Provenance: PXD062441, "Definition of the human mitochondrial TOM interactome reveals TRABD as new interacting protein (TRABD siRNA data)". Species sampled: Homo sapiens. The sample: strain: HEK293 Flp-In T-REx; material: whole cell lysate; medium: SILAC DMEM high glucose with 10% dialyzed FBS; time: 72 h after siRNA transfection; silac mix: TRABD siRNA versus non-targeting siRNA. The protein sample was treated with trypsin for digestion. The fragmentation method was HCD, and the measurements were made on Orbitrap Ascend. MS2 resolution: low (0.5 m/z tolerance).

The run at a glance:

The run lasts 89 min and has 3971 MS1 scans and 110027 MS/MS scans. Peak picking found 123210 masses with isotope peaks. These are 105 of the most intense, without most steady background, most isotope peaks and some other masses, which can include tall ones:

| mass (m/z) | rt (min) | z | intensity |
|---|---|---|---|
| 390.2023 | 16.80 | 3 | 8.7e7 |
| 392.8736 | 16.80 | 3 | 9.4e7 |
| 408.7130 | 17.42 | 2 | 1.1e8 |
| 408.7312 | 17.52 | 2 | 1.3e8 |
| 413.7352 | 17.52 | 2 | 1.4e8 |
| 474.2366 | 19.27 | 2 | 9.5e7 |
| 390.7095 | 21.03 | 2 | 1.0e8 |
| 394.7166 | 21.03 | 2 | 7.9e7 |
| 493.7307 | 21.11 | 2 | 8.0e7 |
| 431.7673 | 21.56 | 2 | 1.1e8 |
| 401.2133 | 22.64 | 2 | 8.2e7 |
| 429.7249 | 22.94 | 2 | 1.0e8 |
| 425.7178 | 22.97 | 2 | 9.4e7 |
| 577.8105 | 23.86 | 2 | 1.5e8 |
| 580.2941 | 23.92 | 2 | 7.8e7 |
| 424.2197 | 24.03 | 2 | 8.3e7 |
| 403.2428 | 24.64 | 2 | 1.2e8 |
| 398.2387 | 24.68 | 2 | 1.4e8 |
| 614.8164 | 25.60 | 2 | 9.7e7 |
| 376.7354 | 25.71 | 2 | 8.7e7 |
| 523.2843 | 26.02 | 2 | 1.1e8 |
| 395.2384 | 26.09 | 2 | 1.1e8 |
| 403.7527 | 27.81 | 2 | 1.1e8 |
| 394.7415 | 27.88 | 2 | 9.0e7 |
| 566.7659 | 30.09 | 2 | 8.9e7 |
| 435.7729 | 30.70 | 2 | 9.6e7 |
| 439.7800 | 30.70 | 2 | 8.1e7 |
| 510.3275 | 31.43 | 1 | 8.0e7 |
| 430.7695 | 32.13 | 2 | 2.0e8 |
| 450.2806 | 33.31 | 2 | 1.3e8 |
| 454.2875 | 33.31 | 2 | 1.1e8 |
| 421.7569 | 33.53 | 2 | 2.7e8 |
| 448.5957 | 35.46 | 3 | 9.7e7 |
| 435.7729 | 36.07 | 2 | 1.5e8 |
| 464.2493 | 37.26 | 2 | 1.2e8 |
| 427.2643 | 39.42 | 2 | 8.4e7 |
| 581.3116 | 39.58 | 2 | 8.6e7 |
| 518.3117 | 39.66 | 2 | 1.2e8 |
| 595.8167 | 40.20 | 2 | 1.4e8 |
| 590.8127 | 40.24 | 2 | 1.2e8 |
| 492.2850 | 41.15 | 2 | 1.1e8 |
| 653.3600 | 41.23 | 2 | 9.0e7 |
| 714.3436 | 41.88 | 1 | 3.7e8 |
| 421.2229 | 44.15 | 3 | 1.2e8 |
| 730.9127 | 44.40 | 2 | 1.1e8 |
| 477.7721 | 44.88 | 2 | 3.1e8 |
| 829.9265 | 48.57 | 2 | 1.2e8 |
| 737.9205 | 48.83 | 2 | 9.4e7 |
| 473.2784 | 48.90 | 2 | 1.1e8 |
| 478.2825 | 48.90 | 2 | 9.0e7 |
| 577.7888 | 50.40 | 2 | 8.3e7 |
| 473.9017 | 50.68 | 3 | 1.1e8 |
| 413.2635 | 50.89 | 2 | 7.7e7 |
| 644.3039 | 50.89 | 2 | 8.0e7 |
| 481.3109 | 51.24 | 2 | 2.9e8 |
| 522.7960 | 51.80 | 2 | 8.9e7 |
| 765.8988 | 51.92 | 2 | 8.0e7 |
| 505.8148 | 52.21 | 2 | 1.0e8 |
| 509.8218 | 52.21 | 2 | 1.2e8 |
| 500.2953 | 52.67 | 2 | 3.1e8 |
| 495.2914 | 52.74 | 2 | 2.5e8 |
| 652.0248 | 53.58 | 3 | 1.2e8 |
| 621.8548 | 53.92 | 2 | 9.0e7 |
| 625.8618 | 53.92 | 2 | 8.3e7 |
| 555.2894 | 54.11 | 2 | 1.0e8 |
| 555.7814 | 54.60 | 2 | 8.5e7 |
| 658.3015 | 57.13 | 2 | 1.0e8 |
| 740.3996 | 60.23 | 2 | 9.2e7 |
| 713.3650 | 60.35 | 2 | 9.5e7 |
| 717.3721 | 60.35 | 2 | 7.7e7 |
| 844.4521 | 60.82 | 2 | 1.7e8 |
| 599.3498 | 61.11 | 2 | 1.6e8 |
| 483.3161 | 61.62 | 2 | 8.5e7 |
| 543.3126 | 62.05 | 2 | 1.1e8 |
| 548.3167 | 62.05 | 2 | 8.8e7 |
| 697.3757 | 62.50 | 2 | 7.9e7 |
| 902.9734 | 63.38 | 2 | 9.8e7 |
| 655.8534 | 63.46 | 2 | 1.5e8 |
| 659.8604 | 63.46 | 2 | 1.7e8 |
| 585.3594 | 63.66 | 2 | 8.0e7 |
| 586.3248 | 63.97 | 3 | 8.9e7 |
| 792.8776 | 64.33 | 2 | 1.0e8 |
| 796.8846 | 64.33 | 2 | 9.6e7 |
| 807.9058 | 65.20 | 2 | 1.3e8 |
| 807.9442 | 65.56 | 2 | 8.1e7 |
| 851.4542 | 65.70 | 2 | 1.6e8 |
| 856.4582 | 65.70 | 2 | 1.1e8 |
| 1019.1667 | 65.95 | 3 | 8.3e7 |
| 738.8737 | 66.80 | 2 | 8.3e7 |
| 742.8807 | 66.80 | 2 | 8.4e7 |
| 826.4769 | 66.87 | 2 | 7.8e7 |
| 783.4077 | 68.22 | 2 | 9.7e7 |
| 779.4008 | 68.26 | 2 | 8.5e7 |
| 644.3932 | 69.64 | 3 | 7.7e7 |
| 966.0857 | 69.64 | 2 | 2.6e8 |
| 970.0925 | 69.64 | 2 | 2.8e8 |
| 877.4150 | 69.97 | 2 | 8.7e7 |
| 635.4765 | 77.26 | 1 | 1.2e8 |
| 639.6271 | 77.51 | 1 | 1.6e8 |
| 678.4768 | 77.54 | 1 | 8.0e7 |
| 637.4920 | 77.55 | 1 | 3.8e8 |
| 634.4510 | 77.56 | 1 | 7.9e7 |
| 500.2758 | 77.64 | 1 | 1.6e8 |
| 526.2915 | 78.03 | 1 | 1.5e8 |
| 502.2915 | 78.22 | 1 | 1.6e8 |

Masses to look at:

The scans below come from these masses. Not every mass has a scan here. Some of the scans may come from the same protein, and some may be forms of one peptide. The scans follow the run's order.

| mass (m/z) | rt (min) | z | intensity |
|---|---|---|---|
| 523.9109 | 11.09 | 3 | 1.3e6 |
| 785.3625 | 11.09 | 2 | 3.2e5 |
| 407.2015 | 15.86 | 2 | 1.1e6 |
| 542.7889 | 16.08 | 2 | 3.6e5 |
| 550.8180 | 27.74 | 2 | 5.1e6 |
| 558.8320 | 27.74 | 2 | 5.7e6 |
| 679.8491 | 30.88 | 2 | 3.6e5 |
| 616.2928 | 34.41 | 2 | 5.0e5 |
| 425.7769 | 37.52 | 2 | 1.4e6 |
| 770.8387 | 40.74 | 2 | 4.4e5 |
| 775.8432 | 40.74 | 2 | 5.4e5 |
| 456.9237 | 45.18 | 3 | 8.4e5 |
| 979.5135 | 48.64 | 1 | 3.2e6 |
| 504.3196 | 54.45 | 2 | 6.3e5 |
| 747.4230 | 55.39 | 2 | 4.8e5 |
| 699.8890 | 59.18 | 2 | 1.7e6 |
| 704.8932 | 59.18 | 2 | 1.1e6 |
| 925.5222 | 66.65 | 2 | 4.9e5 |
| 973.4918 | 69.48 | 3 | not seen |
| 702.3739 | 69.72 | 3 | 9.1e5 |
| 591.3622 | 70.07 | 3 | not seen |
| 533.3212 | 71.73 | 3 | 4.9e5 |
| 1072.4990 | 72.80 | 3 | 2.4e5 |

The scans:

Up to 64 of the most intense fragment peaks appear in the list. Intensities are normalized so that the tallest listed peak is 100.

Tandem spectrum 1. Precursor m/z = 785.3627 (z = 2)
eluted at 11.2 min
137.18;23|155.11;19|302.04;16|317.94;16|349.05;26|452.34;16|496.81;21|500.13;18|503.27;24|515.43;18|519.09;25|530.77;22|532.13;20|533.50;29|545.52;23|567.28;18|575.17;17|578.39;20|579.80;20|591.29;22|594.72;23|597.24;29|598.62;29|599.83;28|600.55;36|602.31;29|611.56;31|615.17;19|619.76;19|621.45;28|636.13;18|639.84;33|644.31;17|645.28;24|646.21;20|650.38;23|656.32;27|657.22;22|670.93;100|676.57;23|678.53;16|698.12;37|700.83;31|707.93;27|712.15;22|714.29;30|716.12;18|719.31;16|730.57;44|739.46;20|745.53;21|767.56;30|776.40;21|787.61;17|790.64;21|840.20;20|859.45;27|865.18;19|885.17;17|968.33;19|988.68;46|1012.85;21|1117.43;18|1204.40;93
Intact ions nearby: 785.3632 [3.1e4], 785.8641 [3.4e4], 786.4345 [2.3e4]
Assignments:
y1 +K[Label:13C(6)15N(2)] 155.11
y5 515.43
y6 +S 602.31
y7 +Q 730.57
y8 +E 859.45
y9 +E 988.68
y10 +E 1117.43
y11 +S 1204.40
y12^2+ +K[Label:13C(6)15N(2)] 670.93
b7 840.20
b8 +Q 968.33
y1-18 137.18
b3-17 349.05
p-18^2+ 776.40
Putative IDs:
1. NDK[Label:13C(6)15N(2)]SEEEQSSSSVK[Label:13C(6)15N(2)]	99%
From: Heterogeneous nuclear ribonucleoproteins C1/C2 (HNRNPC, P07910)

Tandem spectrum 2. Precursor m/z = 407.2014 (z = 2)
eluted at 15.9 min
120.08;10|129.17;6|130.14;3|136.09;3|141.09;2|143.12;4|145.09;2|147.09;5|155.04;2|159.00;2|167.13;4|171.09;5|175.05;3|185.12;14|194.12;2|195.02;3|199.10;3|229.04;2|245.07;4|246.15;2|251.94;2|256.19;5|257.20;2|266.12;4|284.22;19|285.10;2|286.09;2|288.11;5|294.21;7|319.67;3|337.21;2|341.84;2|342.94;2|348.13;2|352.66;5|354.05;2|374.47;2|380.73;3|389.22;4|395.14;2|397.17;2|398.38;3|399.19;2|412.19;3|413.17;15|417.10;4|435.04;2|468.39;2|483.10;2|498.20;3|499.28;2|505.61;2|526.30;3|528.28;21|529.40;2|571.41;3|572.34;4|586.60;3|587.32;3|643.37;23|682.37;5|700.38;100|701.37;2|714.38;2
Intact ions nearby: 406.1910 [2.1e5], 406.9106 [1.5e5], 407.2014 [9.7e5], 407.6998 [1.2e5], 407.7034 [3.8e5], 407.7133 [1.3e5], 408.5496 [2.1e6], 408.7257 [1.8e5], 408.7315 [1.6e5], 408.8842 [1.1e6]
Assignments:
y1 +R[Label:13C(6)15N(4)] 185.12
y2 +V 284.22
y3 +E 413.17
y4 +D 528.28
y5 +D 643.37
y6 +G 700.38
b2 +LG 171.09
y1-18 167.13
y6-18 682.37
a2 143.12
y4 M+1 529.40
y6 M+1 701.37
Putative IDs:
1. LGDDEVR[Label:13C(6)15N(4)]	99%
From: Caprin-1 (CAPRIN1, Q14444)

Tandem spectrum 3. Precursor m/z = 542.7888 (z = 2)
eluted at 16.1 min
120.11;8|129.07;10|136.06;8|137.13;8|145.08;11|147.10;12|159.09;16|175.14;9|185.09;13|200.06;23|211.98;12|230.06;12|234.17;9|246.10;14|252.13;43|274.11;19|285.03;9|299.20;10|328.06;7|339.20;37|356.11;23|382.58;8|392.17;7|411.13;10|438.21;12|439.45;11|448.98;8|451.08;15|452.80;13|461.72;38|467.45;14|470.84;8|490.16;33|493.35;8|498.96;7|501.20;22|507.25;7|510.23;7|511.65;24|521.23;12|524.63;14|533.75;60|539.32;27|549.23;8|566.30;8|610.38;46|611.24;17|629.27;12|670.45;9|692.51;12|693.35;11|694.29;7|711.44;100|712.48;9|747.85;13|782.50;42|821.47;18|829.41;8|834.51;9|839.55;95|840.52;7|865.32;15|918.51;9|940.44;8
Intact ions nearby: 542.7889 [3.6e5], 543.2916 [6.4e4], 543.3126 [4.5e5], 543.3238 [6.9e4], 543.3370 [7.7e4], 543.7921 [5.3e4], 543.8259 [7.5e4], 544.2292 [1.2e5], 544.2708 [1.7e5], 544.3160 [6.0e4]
Assignments:
y2 +PK[Label:13C(6)15N(2)] 252.13
y3 +S 339.20
y4 +V 438.21
y5 +T 539.32
y6 +A 610.38
y7 +T 711.44
y8 +A 782.50
y9 +G 839.55
y10 +T 940.44
y10^2+ 470.84
b2 +SG 145.08
b3 +T 246.10
y1-18 137.13
y2-18 234.17
y9-18 821.47
y10-18^2+ 461.72
b4-18 285.03
b5-18 356.11
b8-18 629.27
p-18^2+ 533.75
y6 M+1 611.24
y7 M+1 712.48
y9 M+1 840.52
Putative IDs:
1. SGTGATATVSPK[Label:13C(6)15N(2)]	99%
From: Actin-histidine N-methyltransferase (SETD3, Q86TU7)

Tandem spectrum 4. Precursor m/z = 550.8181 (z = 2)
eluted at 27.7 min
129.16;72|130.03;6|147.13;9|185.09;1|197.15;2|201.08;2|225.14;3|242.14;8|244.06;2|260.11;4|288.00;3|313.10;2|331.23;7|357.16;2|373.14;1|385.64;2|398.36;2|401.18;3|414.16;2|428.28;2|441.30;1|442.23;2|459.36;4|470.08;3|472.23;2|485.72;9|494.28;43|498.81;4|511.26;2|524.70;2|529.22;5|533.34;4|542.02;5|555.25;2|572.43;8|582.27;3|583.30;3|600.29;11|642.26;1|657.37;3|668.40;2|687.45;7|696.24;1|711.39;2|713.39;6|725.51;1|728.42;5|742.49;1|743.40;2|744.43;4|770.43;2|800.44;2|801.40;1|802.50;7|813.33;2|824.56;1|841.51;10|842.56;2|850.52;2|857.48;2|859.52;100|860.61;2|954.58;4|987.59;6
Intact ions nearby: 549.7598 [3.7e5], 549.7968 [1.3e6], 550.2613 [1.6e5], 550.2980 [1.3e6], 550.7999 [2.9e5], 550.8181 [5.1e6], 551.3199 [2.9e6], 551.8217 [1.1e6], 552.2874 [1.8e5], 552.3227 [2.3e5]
Assignments:
y1 +K 147.13
y2 +I 260.11
y3 +A 331.23
y4 +Q 459.36
y5 +L 572.43
y6 +D 687.45
y7 +D 802.50
y8 +G 859.52
y9 +K 987.59
y9^2+ 494.28
b5 529.22
b7 +LQ 770.43
b8 +A 841.51
b9 +I 954.58
y1-18 129.16
y4-17 442.23
b2-17 225.14
y9-18^2+ or y9-17^2+ 485.72
p-18^2+ 542.02
y8 M+1 860.61
Putative IDs:
1. LKGDDLQAIK	99%
From: Heterogeneous nuclear ribonucleoproteins C1/C2 (HNRNPC, P07910) (or a close relative)

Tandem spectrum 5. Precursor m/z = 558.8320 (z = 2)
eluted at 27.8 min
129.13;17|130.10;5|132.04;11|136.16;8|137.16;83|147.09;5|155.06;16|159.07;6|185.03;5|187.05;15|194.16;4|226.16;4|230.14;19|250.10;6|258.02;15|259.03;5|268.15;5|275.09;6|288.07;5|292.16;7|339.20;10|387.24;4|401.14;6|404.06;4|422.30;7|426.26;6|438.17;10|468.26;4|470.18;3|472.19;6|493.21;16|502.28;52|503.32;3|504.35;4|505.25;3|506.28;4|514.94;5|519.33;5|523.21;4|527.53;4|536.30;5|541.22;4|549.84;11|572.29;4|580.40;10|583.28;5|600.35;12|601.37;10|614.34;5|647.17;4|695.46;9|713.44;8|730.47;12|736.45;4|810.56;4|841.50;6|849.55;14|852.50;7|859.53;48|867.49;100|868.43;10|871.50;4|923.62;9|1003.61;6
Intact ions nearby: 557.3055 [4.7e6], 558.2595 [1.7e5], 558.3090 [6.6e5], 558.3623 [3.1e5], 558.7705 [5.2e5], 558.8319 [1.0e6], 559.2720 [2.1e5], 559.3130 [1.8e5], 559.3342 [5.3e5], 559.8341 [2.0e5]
Assignments:
y1 +K[Label:13C(6)15N(2)] 155.06
y2 +I 268.15
y3 +A 339.20
y5 +LQ 580.40
y6 +D 695.46
y7 +D 810.56
y8 +G 867.49
y9 +K[Label:13C(6)15N(2)] 1003.61
y9^2+ 502.28
b4 422.30
b8 849.55
y1-18 137.16
b5-18 519.33
p-18^2+ 549.84
y8 M+1 868.43
Putative IDs:
1. LK[Label:13C(6)15N(2)]GDDLQAIK[Label:13C(6)15N(2)]	99%
From: Heterogeneous nuclear ribonucleoproteins C1/C2 (HNRNPC, P07910) (or a close relative)

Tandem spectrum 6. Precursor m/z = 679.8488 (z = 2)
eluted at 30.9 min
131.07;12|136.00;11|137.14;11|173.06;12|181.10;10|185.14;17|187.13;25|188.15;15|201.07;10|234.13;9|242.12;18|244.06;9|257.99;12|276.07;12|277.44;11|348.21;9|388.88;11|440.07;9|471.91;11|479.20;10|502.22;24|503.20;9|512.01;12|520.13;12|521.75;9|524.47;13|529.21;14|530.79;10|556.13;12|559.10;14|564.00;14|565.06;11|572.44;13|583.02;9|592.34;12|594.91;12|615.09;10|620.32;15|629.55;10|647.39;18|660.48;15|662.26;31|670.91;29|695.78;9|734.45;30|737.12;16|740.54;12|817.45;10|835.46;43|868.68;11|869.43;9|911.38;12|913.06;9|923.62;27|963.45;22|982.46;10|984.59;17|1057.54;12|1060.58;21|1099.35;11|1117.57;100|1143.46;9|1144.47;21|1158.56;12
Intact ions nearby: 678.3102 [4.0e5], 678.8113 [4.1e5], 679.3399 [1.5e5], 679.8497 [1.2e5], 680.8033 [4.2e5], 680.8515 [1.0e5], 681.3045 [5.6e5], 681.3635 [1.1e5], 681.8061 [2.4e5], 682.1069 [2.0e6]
Assignments:
y1 +R[Label:13C(6)15N(4)] 185.14
y2 +Y 348.21
y5 +AEV 647.39
y6 +S 734.45
y7 +T 835.46
y8 +Q 963.45
y9 +P 1060.58
y9^2+ 530.79
y10 +G 1117.57
b2 +LQ 242.12
b5 +GPQ 524.47
y7-18 817.45
p-18^2+ 670.91
Y immonium 136.00
Putative IDs:
1. LQGPQTSAEVYR[Label:13C(6)15N(4)]	99%
From: Glycerol-3-phosphate dehydrogenase 1-like protein (GPD1L, Q8N335)

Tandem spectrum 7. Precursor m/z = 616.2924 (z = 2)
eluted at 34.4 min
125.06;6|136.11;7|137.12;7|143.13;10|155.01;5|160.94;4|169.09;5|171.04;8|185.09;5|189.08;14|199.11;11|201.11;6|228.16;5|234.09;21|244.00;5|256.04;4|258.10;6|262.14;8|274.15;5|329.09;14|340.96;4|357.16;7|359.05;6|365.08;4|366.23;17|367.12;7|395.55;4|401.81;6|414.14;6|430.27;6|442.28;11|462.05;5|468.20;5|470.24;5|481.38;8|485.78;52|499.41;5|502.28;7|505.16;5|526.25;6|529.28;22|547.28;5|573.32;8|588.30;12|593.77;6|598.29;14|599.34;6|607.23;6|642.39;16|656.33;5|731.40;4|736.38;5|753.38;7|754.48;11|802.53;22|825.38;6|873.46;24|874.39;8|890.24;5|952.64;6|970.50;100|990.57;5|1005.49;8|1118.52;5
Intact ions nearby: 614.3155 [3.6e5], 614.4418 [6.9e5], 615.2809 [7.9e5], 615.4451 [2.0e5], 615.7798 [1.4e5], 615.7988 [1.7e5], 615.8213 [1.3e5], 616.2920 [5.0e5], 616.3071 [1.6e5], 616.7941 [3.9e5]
Assignments:
y2 +DK 262.14
y4 +PA 430.27
y6 +SA 588.30
y10 990.57
b1 +[Carbamidomethyl]-L 171.04
b3 +AS 329.09
b5 +AE 529.28
b7 +DS 731.40
b8 +A 802.53
b10 +PA 970.50
a1 143.13
Putative IDs:
1. [Carbamidomethyl]-LASAEDSAPADK	65%
From: Coiled-coil and C2 domain-containing protein 1B (CC2D1B, Q5T0F9), if the peptide is right

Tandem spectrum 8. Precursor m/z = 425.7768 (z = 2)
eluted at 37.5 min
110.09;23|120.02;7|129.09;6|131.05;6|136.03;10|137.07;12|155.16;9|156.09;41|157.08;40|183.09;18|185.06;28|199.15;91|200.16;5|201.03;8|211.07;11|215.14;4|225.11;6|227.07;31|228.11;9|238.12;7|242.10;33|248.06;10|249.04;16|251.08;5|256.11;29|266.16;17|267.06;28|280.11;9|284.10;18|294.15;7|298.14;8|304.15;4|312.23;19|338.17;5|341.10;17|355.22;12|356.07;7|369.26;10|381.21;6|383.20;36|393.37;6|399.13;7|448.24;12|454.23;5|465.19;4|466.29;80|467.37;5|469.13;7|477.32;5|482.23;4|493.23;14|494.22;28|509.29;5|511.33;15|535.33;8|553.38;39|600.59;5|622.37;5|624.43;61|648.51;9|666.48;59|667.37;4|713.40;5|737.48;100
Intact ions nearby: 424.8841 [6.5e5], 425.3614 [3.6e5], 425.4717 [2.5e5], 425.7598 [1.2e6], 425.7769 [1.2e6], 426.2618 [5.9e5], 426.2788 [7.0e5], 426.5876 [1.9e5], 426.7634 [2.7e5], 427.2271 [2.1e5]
Assignments:
y1 +K[Label:13C(6)15N(2)] 155.16
y2 +T 256.11
y3 +I 369.26
y4 +P 466.29
y5 +S 553.38
y6 +L 666.48
y7 +A 737.48
b2 +IA 185.06
b3 +L 298.14
b5 +SP 482.23
y1-18 137.07
y2-18 238.12
y5-18 535.33
b3-18 280.11
y4 M+1 467.37
y6 M+1 667.37
Putative IDs:
1. IALSPITK[Label:13C(6)15N(2)]	99%
From: Nuclear pore complex protein Nup133 (NUP133, Q8WUM0)

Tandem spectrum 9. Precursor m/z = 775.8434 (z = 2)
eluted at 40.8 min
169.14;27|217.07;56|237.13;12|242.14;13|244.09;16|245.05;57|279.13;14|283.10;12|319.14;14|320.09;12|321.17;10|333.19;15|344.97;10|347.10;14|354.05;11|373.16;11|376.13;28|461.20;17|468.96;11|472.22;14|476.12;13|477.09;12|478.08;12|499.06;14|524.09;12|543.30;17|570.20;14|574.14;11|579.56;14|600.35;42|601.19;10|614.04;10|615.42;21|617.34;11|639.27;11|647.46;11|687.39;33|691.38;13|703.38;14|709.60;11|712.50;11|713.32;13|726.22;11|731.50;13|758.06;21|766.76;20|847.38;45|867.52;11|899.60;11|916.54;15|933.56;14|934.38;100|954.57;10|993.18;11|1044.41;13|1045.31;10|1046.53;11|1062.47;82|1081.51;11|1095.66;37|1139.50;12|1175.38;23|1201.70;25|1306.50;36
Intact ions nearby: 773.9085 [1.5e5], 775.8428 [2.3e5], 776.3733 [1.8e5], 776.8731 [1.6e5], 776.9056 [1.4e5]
Assignments:
y4 543.30
y5 +G 600.35
y6 +S 687.39
y7 +C[Carbamidomethyl] 847.38
y8 +S 934.38
y9 +Q 1062.47
y10 +L 1175.38
y11 +M 1306.50
b2 +LM 245.05
b3 +M 376.13
b5 +LQ 617.34
y9-18 1044.41
b8-18 933.56
a2 217.07
a4 461.20
p-18^2+ 766.76
y5 M+1 601.19
y9-18 M+1 1045.31
Putative IDs:
1. LMMLQSC[Carbamidomethyl]SGPTC[Carbamidomethyl]R[Label:13C(6)15N(4)]	99%
From: N-acetylglucosamine-6-sulfatase (GNS, P15586)

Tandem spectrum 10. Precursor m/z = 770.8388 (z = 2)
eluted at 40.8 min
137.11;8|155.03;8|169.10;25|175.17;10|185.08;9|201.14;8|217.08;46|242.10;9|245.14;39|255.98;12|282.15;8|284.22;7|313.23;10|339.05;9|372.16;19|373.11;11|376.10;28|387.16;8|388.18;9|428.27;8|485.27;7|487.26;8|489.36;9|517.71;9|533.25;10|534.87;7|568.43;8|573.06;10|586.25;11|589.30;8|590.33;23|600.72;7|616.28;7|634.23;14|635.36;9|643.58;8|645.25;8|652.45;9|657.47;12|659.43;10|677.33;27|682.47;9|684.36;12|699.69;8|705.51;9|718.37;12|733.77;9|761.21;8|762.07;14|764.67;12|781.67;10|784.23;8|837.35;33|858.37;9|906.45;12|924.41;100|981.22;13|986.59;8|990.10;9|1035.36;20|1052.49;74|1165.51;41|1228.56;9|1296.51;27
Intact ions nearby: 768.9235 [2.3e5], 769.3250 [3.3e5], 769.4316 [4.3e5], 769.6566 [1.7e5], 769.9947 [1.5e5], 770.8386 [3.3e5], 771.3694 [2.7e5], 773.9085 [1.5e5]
Against scan 9, the neutral mass is about 10.01 Da lighter. Recurring here: scan 9's b2 and b3. Moved by the same mass: that scan's y4 to 533.25, y5 to 590.33, y6 to 677.33, y7 to 837.35, y8 to 924.41.
Assignments:
y1 +R 175.17
y4 +PTC[Carbamidomethyl] 533.25
y5 +G 590.33
y6 +S 677.33
y7 +C[Carbamidomethyl] 837.35
y8 +S 924.41
y9 +Q 1052.49
y10 +L 1165.51
y11 +M 1296.51
b2 +LM 245.14
b3 +M 376.10
b4 +L 489.36
a2 217.08
a5 589.30
p-18^2+ 762.07
Putative IDs:
1. LMMLQSC[Carbamidomethyl]SGPTC[Carbamidomethyl]R	99%
From: N-acetylglucosamine-6-sulfatase (GNS, P15586)

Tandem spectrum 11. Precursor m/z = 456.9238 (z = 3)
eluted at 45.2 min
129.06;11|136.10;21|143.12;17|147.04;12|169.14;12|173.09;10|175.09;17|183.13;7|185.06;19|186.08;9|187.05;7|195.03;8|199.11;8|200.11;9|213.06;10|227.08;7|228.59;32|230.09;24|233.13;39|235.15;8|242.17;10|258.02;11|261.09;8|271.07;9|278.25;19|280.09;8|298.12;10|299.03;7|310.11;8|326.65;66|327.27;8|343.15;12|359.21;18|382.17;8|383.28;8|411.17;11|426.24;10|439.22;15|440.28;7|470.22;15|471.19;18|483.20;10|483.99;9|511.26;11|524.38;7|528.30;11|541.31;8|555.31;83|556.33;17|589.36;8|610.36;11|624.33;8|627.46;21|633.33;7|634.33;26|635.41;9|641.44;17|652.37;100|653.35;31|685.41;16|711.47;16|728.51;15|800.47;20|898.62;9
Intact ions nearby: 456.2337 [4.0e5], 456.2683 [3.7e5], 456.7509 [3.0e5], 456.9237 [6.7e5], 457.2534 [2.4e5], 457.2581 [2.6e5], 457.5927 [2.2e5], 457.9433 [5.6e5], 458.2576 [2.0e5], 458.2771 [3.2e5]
Assignments:
y1 +K 147.04
y6^2+ 359.21
b2 +TP 199.11
b3 +K 327.27
b5 +LD 555.31
b5^2+ 278.25
b6 +P 652.37
b6^2+ 326.65
b3-17 310.11
y11^2+ or b6-18 634.33
b5 M+1 556.33
b6 M+1 653.35
Putative IDs:
1. TPKLDPTM[Oxidation]PPKK	25%
2. K[Label:13C(6)15N(2)]PPQPELGDLTR[Label:13C(6)15N(4)]	25%
More than one peptide fits the precursor and some of the fragments.

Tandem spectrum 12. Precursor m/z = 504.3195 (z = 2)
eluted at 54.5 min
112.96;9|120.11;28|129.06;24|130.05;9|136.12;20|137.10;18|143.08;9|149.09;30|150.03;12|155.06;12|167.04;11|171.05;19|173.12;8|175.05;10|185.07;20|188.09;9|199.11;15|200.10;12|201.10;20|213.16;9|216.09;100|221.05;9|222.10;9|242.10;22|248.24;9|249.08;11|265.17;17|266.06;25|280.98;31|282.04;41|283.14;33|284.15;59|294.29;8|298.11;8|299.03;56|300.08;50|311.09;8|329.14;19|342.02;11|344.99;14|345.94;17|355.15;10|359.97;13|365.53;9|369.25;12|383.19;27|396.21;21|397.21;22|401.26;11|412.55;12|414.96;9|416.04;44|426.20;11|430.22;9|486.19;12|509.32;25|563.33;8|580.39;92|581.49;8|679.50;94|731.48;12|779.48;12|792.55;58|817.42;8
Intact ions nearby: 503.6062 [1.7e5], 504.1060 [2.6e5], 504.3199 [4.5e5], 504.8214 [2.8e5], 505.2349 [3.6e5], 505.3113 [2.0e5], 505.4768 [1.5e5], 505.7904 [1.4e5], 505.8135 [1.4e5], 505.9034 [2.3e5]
Assignments:
y1 +K[Label:13C(6)15N(2)] 155.06
y3 +LQ 396.21
y4 +L 509.32
y5 +A 580.39
y6 +V 679.50
y7 +I 792.55
b2 +TN 216.09
b3 +I 329.14
y2-18 265.17
y5-17 563.33
b2-17 199.11
b3-18 311.09
a2 188.09
y5 M+1 581.49
Putative IDs:
1. TNIVALLQK[Label:13C(6)15N(2)]	99%
From: ATPase MORC2 (MORC2, Q9Y6X9)

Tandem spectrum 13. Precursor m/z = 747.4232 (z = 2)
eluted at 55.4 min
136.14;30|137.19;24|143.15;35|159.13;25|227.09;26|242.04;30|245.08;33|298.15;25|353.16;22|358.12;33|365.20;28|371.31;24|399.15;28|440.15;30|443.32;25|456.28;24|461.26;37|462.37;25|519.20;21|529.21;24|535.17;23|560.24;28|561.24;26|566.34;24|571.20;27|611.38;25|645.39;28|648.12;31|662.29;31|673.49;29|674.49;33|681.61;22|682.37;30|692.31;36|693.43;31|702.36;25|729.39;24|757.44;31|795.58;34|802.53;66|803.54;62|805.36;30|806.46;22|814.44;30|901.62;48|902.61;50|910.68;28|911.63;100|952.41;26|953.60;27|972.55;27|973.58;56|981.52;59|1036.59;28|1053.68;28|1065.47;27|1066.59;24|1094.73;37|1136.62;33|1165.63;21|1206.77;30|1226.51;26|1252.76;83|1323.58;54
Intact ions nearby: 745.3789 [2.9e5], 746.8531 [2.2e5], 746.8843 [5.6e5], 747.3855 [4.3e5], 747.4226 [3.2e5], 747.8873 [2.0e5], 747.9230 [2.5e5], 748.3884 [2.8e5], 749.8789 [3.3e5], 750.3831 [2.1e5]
Assignments:
y5 611.38
y6 +A 682.37
y7 +I 795.58
y8 +D 910.68
y9 +A 981.52
y10 +L 1094.73
y11 +A 1165.63
y12 +S 1252.76
b2 +IQ 242.04
b12 1226.51
b6-18 566.34
Putative IDs:
1. IQSALADIAQSQLK[Label:13C(6)15N(2)]	90%
From: Mediator of RNA polymerase II transcription subunit 21 (MED21, Q13503)

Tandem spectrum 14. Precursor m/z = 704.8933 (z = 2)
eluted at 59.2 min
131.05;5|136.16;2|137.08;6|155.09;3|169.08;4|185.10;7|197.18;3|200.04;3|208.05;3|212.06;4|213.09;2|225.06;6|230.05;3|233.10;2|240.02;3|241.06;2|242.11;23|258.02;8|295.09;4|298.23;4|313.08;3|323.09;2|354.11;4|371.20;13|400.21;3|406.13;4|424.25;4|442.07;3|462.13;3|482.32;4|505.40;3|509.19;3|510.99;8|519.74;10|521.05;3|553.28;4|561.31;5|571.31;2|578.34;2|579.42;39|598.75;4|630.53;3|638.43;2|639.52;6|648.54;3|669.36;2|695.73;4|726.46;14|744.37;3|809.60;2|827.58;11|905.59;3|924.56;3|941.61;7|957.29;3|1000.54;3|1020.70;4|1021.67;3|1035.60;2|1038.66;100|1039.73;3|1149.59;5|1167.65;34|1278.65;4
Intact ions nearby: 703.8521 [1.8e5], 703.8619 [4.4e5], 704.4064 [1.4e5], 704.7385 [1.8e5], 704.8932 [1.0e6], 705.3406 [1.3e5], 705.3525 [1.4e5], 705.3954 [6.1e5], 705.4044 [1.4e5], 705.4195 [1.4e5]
Assignments:
y1 +R[Label:13C(6)15N(4)] 185.10
y2 +L 298.23
y4 +AI 482.32
y5 +P 579.42
y6 +F 726.46
y7 +T 827.58
y8 +N 941.61
y9 +P 1038.66
y9^2+ 519.74
y10 +E 1167.65
b2 +IQ 242.11
b3 +E 371.20
y5-18 561.31
y7-18 809.60
y8-17 924.56
y9-18^2+ 510.99
y10-18 1149.59
y11-17 1278.65
b2-17 225.06
b3-17 354.11
y9 M+1 1039.73
Putative IDs:
1. IQEPNTFPAILR[Label:13C(6)15N(4)]	99%
From: N-acetylglucosamine-6-sulfatase (GNS, P15586)

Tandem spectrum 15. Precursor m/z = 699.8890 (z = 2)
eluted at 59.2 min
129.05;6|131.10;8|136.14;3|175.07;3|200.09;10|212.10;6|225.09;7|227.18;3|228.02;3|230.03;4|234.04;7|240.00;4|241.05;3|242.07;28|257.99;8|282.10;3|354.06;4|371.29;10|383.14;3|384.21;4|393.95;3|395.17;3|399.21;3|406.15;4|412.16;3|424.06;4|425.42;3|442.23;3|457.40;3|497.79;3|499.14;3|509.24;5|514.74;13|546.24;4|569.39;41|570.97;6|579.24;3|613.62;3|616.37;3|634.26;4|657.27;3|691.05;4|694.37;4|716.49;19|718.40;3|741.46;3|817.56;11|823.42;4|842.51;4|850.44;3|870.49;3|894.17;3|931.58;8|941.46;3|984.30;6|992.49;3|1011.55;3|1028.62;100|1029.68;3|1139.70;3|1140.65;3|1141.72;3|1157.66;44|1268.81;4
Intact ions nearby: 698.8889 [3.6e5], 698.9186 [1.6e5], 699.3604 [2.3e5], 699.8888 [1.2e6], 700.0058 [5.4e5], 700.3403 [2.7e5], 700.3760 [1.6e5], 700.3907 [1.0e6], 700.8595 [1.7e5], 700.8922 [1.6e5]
Compared with scan 14, the neutral mass is about 10.01 Da lighter. Shared peaks include scan 14's b2 and b3. Shifted by that mass: scan 14's y1 to 175.07, y5 to 569.39, y6 to 716.49, y7 to 817.56, y8 to 931.58.
Assignments:
y1 +R 175.07
y5 569.39
y6 +F 716.49
y7 +T 817.56
y8 +N 931.58
y9 +P 1028.62
y9^2+ 514.74
y10 +E 1157.66
b2 +IQ 242.07
b3 +E 371.29
y3-17 384.21
y9-17 1011.55
y10-18 1139.70
b2-17 225.09
p-18^2+ 691.05
y9 M+1 1029.68
Putative IDs:
1. IQEPNTFPAILR	99%
From: N-acetylglucosamine-6-sulfatase (GNS, P15586)

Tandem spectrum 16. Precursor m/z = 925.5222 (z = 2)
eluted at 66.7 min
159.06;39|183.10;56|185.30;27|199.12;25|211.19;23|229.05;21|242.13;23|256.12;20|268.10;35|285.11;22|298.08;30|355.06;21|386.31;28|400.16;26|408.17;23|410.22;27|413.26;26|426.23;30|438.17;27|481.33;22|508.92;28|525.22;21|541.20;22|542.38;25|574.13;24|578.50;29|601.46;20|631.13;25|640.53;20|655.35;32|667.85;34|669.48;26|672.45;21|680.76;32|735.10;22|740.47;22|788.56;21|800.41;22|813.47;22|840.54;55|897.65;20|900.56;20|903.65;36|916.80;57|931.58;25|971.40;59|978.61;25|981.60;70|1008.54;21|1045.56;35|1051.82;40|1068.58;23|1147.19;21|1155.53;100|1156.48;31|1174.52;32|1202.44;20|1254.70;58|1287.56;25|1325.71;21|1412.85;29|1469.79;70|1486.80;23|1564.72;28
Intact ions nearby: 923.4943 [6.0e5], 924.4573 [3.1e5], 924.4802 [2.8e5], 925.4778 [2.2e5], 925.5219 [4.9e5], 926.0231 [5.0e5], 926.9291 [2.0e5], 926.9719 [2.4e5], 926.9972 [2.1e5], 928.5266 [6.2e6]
Assignments:
y1 +R[Label:13C(6)15N(4)] 185.30
y2 +G 242.13
y6 672.45
y9 +PVL 981.60
y10 +S 1068.58
y11 +S 1155.53
y12 +V 1254.70
y15 +GSA 1469.79
y17^2+ +PL 840.54
b3 +GLP 268.10
y6-17 655.35
a5 410.22
y4 or b5 438.17
y5 or b6 525.22
y11^2+ or b7-18 578.50
y13 or b14 1325.71
y14 or b15 1412.85
p-18^2+ 916.80
y11 M+1 1156.48
Putative IDs:
1. GLPLGSAVSSPVLFSPVGR[Label:13C(6)15N(4)]	99%
From: Nuclear pore complex protein Nup133 (NUP133, Q8WUM0)

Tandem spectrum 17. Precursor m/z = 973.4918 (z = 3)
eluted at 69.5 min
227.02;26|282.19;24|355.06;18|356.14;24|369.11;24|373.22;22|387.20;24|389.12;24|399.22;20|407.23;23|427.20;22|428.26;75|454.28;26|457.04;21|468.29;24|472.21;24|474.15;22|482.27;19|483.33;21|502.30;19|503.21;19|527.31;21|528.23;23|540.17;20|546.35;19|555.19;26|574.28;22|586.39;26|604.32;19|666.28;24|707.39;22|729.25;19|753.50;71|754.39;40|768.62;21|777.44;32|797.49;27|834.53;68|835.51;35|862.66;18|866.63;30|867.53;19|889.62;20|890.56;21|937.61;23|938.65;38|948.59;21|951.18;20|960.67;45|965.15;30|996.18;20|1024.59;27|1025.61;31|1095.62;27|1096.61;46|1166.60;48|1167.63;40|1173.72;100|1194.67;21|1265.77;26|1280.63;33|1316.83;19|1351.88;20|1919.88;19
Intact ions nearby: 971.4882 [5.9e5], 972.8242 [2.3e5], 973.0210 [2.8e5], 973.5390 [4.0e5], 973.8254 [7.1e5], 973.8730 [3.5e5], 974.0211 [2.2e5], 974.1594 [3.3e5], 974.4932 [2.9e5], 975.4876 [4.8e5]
Assignments:
y3 +EDK[Label:13C(6)15N(2)] 399.22
y6 +HQL 777.44
y6^2+ 389.12
y7 +L 890.56
y8^2+ +I 502.30
y11 +SLI 1316.83
y17 1919.88
y17^2+ 960.67
y18^2+ +A 996.18
y19^3+ +E 707.39
y21^2+ +PE 1173.72
b3 +WAE 387.20
b4 +S 474.15
b10 1096.61
b3-18 369.11
b5-18 555.19
Putative IDs:
1. WAESVPEEAPGFSNTSLIILHQLEDK[Label:13C(6)15N(2)]	90%
From: Nuclear pore complex protein Nup133 (NUP133, Q8WUM0)

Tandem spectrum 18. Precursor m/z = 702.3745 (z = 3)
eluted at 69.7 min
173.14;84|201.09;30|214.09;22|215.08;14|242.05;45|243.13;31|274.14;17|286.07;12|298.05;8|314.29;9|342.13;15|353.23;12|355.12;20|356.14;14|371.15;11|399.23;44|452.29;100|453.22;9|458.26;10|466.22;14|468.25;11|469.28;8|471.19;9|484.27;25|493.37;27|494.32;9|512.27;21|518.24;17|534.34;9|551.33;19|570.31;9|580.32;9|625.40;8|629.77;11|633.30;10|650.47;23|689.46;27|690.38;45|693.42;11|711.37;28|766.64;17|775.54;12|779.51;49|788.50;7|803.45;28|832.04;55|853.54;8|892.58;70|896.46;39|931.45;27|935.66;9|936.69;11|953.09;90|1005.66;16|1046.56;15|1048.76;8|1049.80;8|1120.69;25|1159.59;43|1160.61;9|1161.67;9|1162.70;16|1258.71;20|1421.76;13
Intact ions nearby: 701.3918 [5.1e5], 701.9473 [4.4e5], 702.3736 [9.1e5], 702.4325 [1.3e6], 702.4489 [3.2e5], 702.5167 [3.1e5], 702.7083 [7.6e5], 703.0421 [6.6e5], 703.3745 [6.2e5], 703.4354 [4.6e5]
Assignments:
y2 +VR 274.14
y4 +DE 518.24
y5 +D 633.30
y6 +G 690.38
y7 +L 803.45
y8 +K 931.45
y8^2+ 466.22
y9 +D 1046.56
y10 +L 1159.59
y10^2+ 580.32
y11 +V 1258.71
y12 +Y 1421.76
y12^2+ 711.37
y13^2+ +Q 775.54
y14^2+ +L 832.04
y15^2+ +E 896.46
y16^2+ +L 953.09
b2 +TV 201.09
b3 +L 314.29
a2 173.14
y10 M+1 1160.61
Putative IDs:
1. TVLELQYVLDKLGDDEVR	99%
From: Caprin-1 (CAPRIN1, Q14444)

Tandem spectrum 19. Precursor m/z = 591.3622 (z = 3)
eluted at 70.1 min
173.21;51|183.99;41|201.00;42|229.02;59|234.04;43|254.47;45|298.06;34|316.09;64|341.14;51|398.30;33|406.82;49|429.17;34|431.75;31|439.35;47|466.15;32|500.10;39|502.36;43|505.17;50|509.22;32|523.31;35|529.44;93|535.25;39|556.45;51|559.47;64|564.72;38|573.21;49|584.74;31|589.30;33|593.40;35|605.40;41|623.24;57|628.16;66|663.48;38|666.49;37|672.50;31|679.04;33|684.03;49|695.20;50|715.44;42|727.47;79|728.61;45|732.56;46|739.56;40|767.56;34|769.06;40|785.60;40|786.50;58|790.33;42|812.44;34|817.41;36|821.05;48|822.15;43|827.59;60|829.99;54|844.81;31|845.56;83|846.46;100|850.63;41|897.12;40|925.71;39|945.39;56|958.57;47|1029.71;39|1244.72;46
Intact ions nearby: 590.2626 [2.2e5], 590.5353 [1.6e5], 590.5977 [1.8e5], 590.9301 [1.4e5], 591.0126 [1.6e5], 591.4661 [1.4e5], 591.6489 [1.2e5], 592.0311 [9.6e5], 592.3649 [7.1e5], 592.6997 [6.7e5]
Assignments:
y6 732.56
y7 +L 845.56
y8 +I 958.57
y9 +A 1029.71
y11 +NT 1244.72
y11^2+ 623.24
y12^2+ +V 672.50
y14^2+ +DL 786.50
y15^2+ +S 829.99
b2 +LS 201.00
b3 +D 316.09
b4 +L 429.17
a2 173.21
Putative IDs:
1. LSDLVNTAILIALNK[Label:13C(6)15N(2)]R[Label:13C(6)15N(4)]	99%
From: Nuclear pore complex protein Nup133 (NUP133, Q8WUM0)

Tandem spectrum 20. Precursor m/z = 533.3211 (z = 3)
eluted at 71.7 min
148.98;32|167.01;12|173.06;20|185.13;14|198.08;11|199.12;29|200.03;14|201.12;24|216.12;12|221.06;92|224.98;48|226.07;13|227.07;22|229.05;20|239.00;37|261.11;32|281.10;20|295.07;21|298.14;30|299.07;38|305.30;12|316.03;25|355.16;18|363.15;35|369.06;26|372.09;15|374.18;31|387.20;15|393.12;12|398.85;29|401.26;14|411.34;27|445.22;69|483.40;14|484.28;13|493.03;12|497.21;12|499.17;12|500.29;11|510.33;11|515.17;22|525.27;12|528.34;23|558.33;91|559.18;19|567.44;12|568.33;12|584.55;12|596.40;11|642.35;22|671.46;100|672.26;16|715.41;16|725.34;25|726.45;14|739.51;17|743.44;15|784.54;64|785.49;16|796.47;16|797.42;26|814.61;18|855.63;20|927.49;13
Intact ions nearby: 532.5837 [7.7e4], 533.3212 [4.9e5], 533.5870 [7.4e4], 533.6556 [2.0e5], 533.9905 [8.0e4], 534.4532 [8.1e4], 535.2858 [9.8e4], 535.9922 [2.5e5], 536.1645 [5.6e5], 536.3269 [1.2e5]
Relative to scan 19, this peptide measures about 174.12 Da lighter. Shared peaks include scan 19's b2. Moved by the same mass: that scan's y6 to 558.33 (y5 here), y7 to 671.46 (y6 here), y8 to 784.54 (y7 here), y9 to 855.63 (y8 here).
Assignments:
y2 +NK 261.11
y3 +L 374.18
y4 +A 445.22
y5 +I 558.33
y6 +L 671.46
y7 +I 784.54
y8 +A 855.63
b2 +LS 201.12
b5 +DLV 528.34
b6 +N 642.35
b7^2+ +T 372.09
b9 +AI 927.49
b3-18 298.14
b5-18 510.33
b7-18 725.34
b7-18^2+ 363.15
b8-18^2+ 398.85
b11-18^2+ 568.33
a4 401.26
y5 M+1 559.18
y6 M+1 672.26
y7 M+1 785.49
Putative IDs:
1. LSDLVNTAILIALNK	99%
From: Nuclear pore complex protein Nup133 (NUP133, Q8WUM0)

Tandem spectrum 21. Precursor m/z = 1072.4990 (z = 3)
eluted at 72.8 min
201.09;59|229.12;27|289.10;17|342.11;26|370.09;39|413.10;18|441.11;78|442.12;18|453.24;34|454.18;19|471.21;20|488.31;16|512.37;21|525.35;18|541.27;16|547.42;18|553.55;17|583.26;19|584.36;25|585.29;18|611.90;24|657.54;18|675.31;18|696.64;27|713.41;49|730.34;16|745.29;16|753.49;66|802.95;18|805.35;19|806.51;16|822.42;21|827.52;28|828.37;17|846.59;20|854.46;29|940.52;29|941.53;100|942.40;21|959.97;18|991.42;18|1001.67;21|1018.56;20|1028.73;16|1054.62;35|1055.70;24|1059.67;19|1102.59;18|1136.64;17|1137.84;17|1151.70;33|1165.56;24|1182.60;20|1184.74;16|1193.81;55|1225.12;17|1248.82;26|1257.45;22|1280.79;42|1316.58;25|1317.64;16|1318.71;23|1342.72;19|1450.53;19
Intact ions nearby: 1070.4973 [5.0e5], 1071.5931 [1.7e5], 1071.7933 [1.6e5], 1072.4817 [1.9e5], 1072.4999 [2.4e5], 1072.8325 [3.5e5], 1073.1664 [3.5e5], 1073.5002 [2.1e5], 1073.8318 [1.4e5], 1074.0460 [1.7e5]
Assignments:
y5 453.24
y9 753.49
y10 +T 854.46
y11 +S 941.53
y12 +L 1054.62
y13 +Q 1182.60
y14 +C[Carbamidomethyl] 1342.72
y15^2+ +F 745.29
b5 547.42
b7 +DC[Carbamidomethyl] 822.42
b9 +PV 1018.56
b10 +F 1165.56
b13 +DGL 1450.53
b7-17 805.35
y11 M+1 942.40
y12 M+1 1055.70
Putative IDs:
1. FNVGEDC[Carbamidomethyl]PVFDGLFEFC[Carbamidomethyl]QLSTGGSVAGAVK[Label:13C(6)15N(2)]	99%
From: Histone deacetylase 2 (HDAC2, Q92769)

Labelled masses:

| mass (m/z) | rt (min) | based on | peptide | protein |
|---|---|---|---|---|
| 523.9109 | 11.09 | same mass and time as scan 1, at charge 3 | NDK[Label:13C(6)15N(2)]SEEEQSSSSVK[Label:13C(6)15N(2)] | HNRNPC |
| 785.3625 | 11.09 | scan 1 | NDK[Label:13C(6)15N(2)]SEEEQSSSSVK[Label:13C(6)15N(2)] | HNRNPC |
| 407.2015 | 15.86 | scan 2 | LGDDEVR[Label:13C(6)15N(4)] | CAPRIN1 |
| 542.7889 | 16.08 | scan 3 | SGTGATATVSPK[Label:13C(6)15N(2)] | SETD3 |
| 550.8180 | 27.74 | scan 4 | LKGDDLQAIK | HNRNPC (or a close relative) |
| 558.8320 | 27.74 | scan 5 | LK[Label:13C(6)15N(2)]GDDLQAIK[Label:13C(6)15N(2)] | HNRNPC (or a close relative) |
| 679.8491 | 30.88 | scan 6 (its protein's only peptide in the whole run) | LQGPQTSAEVYR[Label:13C(6)15N(4)] | GPD1L (rests on one peptide) |
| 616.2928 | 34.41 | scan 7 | [Carbamidomethyl]-LASAEDSAPADK (uncertain) | CC2D1B, if the peptide is right |
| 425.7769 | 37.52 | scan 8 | IALSPITK[Label:13C(6)15N(2)] | NUP133 |
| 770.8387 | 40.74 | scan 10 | LMMLQSC[Carbamidomethyl]SGPTC[Carbamidomethyl]R | GNS |
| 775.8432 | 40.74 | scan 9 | LMMLQSC[Carbamidomethyl]SGPTC[Carbamidomethyl]R[Label:13C(6)15N(4)] | GNS |
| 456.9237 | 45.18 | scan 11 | TPKLDPTM[Oxidation]PPKK (only a guess) | - |
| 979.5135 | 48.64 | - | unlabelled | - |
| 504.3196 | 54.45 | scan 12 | TNIVALLQK[Label:13C(6)15N(2)] | MORC2 |
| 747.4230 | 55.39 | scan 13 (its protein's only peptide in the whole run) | IQSALADIAQSQLK[Label:13C(6)15N(2)] | MED21 (rests on one peptide) |
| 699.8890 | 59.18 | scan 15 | IQEPNTFPAILR | GNS |
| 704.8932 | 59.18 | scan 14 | IQEPNTFPAILR[Label:13C(6)15N(4)] | GNS |
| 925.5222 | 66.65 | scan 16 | GLPLGSAVSSPVLFSPVGR[Label:13C(6)15N(4)] | NUP133 |
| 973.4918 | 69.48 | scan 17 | WAESVPEEAPGFSNTSLIILHQLEDK[Label:13C(6)15N(2)] | NUP133 |
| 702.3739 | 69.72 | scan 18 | TVLELQYVLDKLGDDEVR | CAPRIN1 |
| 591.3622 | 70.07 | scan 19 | LSDLVNTAILIALNK[Label:13C(6)15N(2)]R[Label:13C(6)15N(4)] | NUP133 |
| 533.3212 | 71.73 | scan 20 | LSDLVNTAILIALNK | NUP133 |
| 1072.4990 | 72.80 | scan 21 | FNVGEDC[Carbamidomethyl]PVFDGLFEFC[Carbamidomethyl]QLSTGGSVAGAVK[Label:13C(6)15N(2)] | HDAC2 |

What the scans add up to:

- Scans 1, 4 and 5: 2 peptides of Heterogeneous nuclear ribonucleoproteins C1/C2 (HNRNPC, P07910). These scans cover residues 188-197 and 230-243 of its 306 residues. 1 of the peptides could also come from a close relative.
- Scans 2 and 18: 2 peptides of Caprin-1 (CAPRIN1, Q14444). These scans cover residues 148-165 of its 709 residues.
- Scans 8, 16, 17, 19 and 20: 5 peptides of Nuclear pore complex protein Nup133 (NUP133, Q8WUM0). These scans cover residues 36-54, 128-135, 579-604 and 660-675 of its 1156 residues.
- Scans 9, 10, 14 and 15: 2 peptides of N-acetylglucosamine-6-sulfatase (GNS, P15586). These scans cover residues 126-137 and 507-519 of its 552 residues.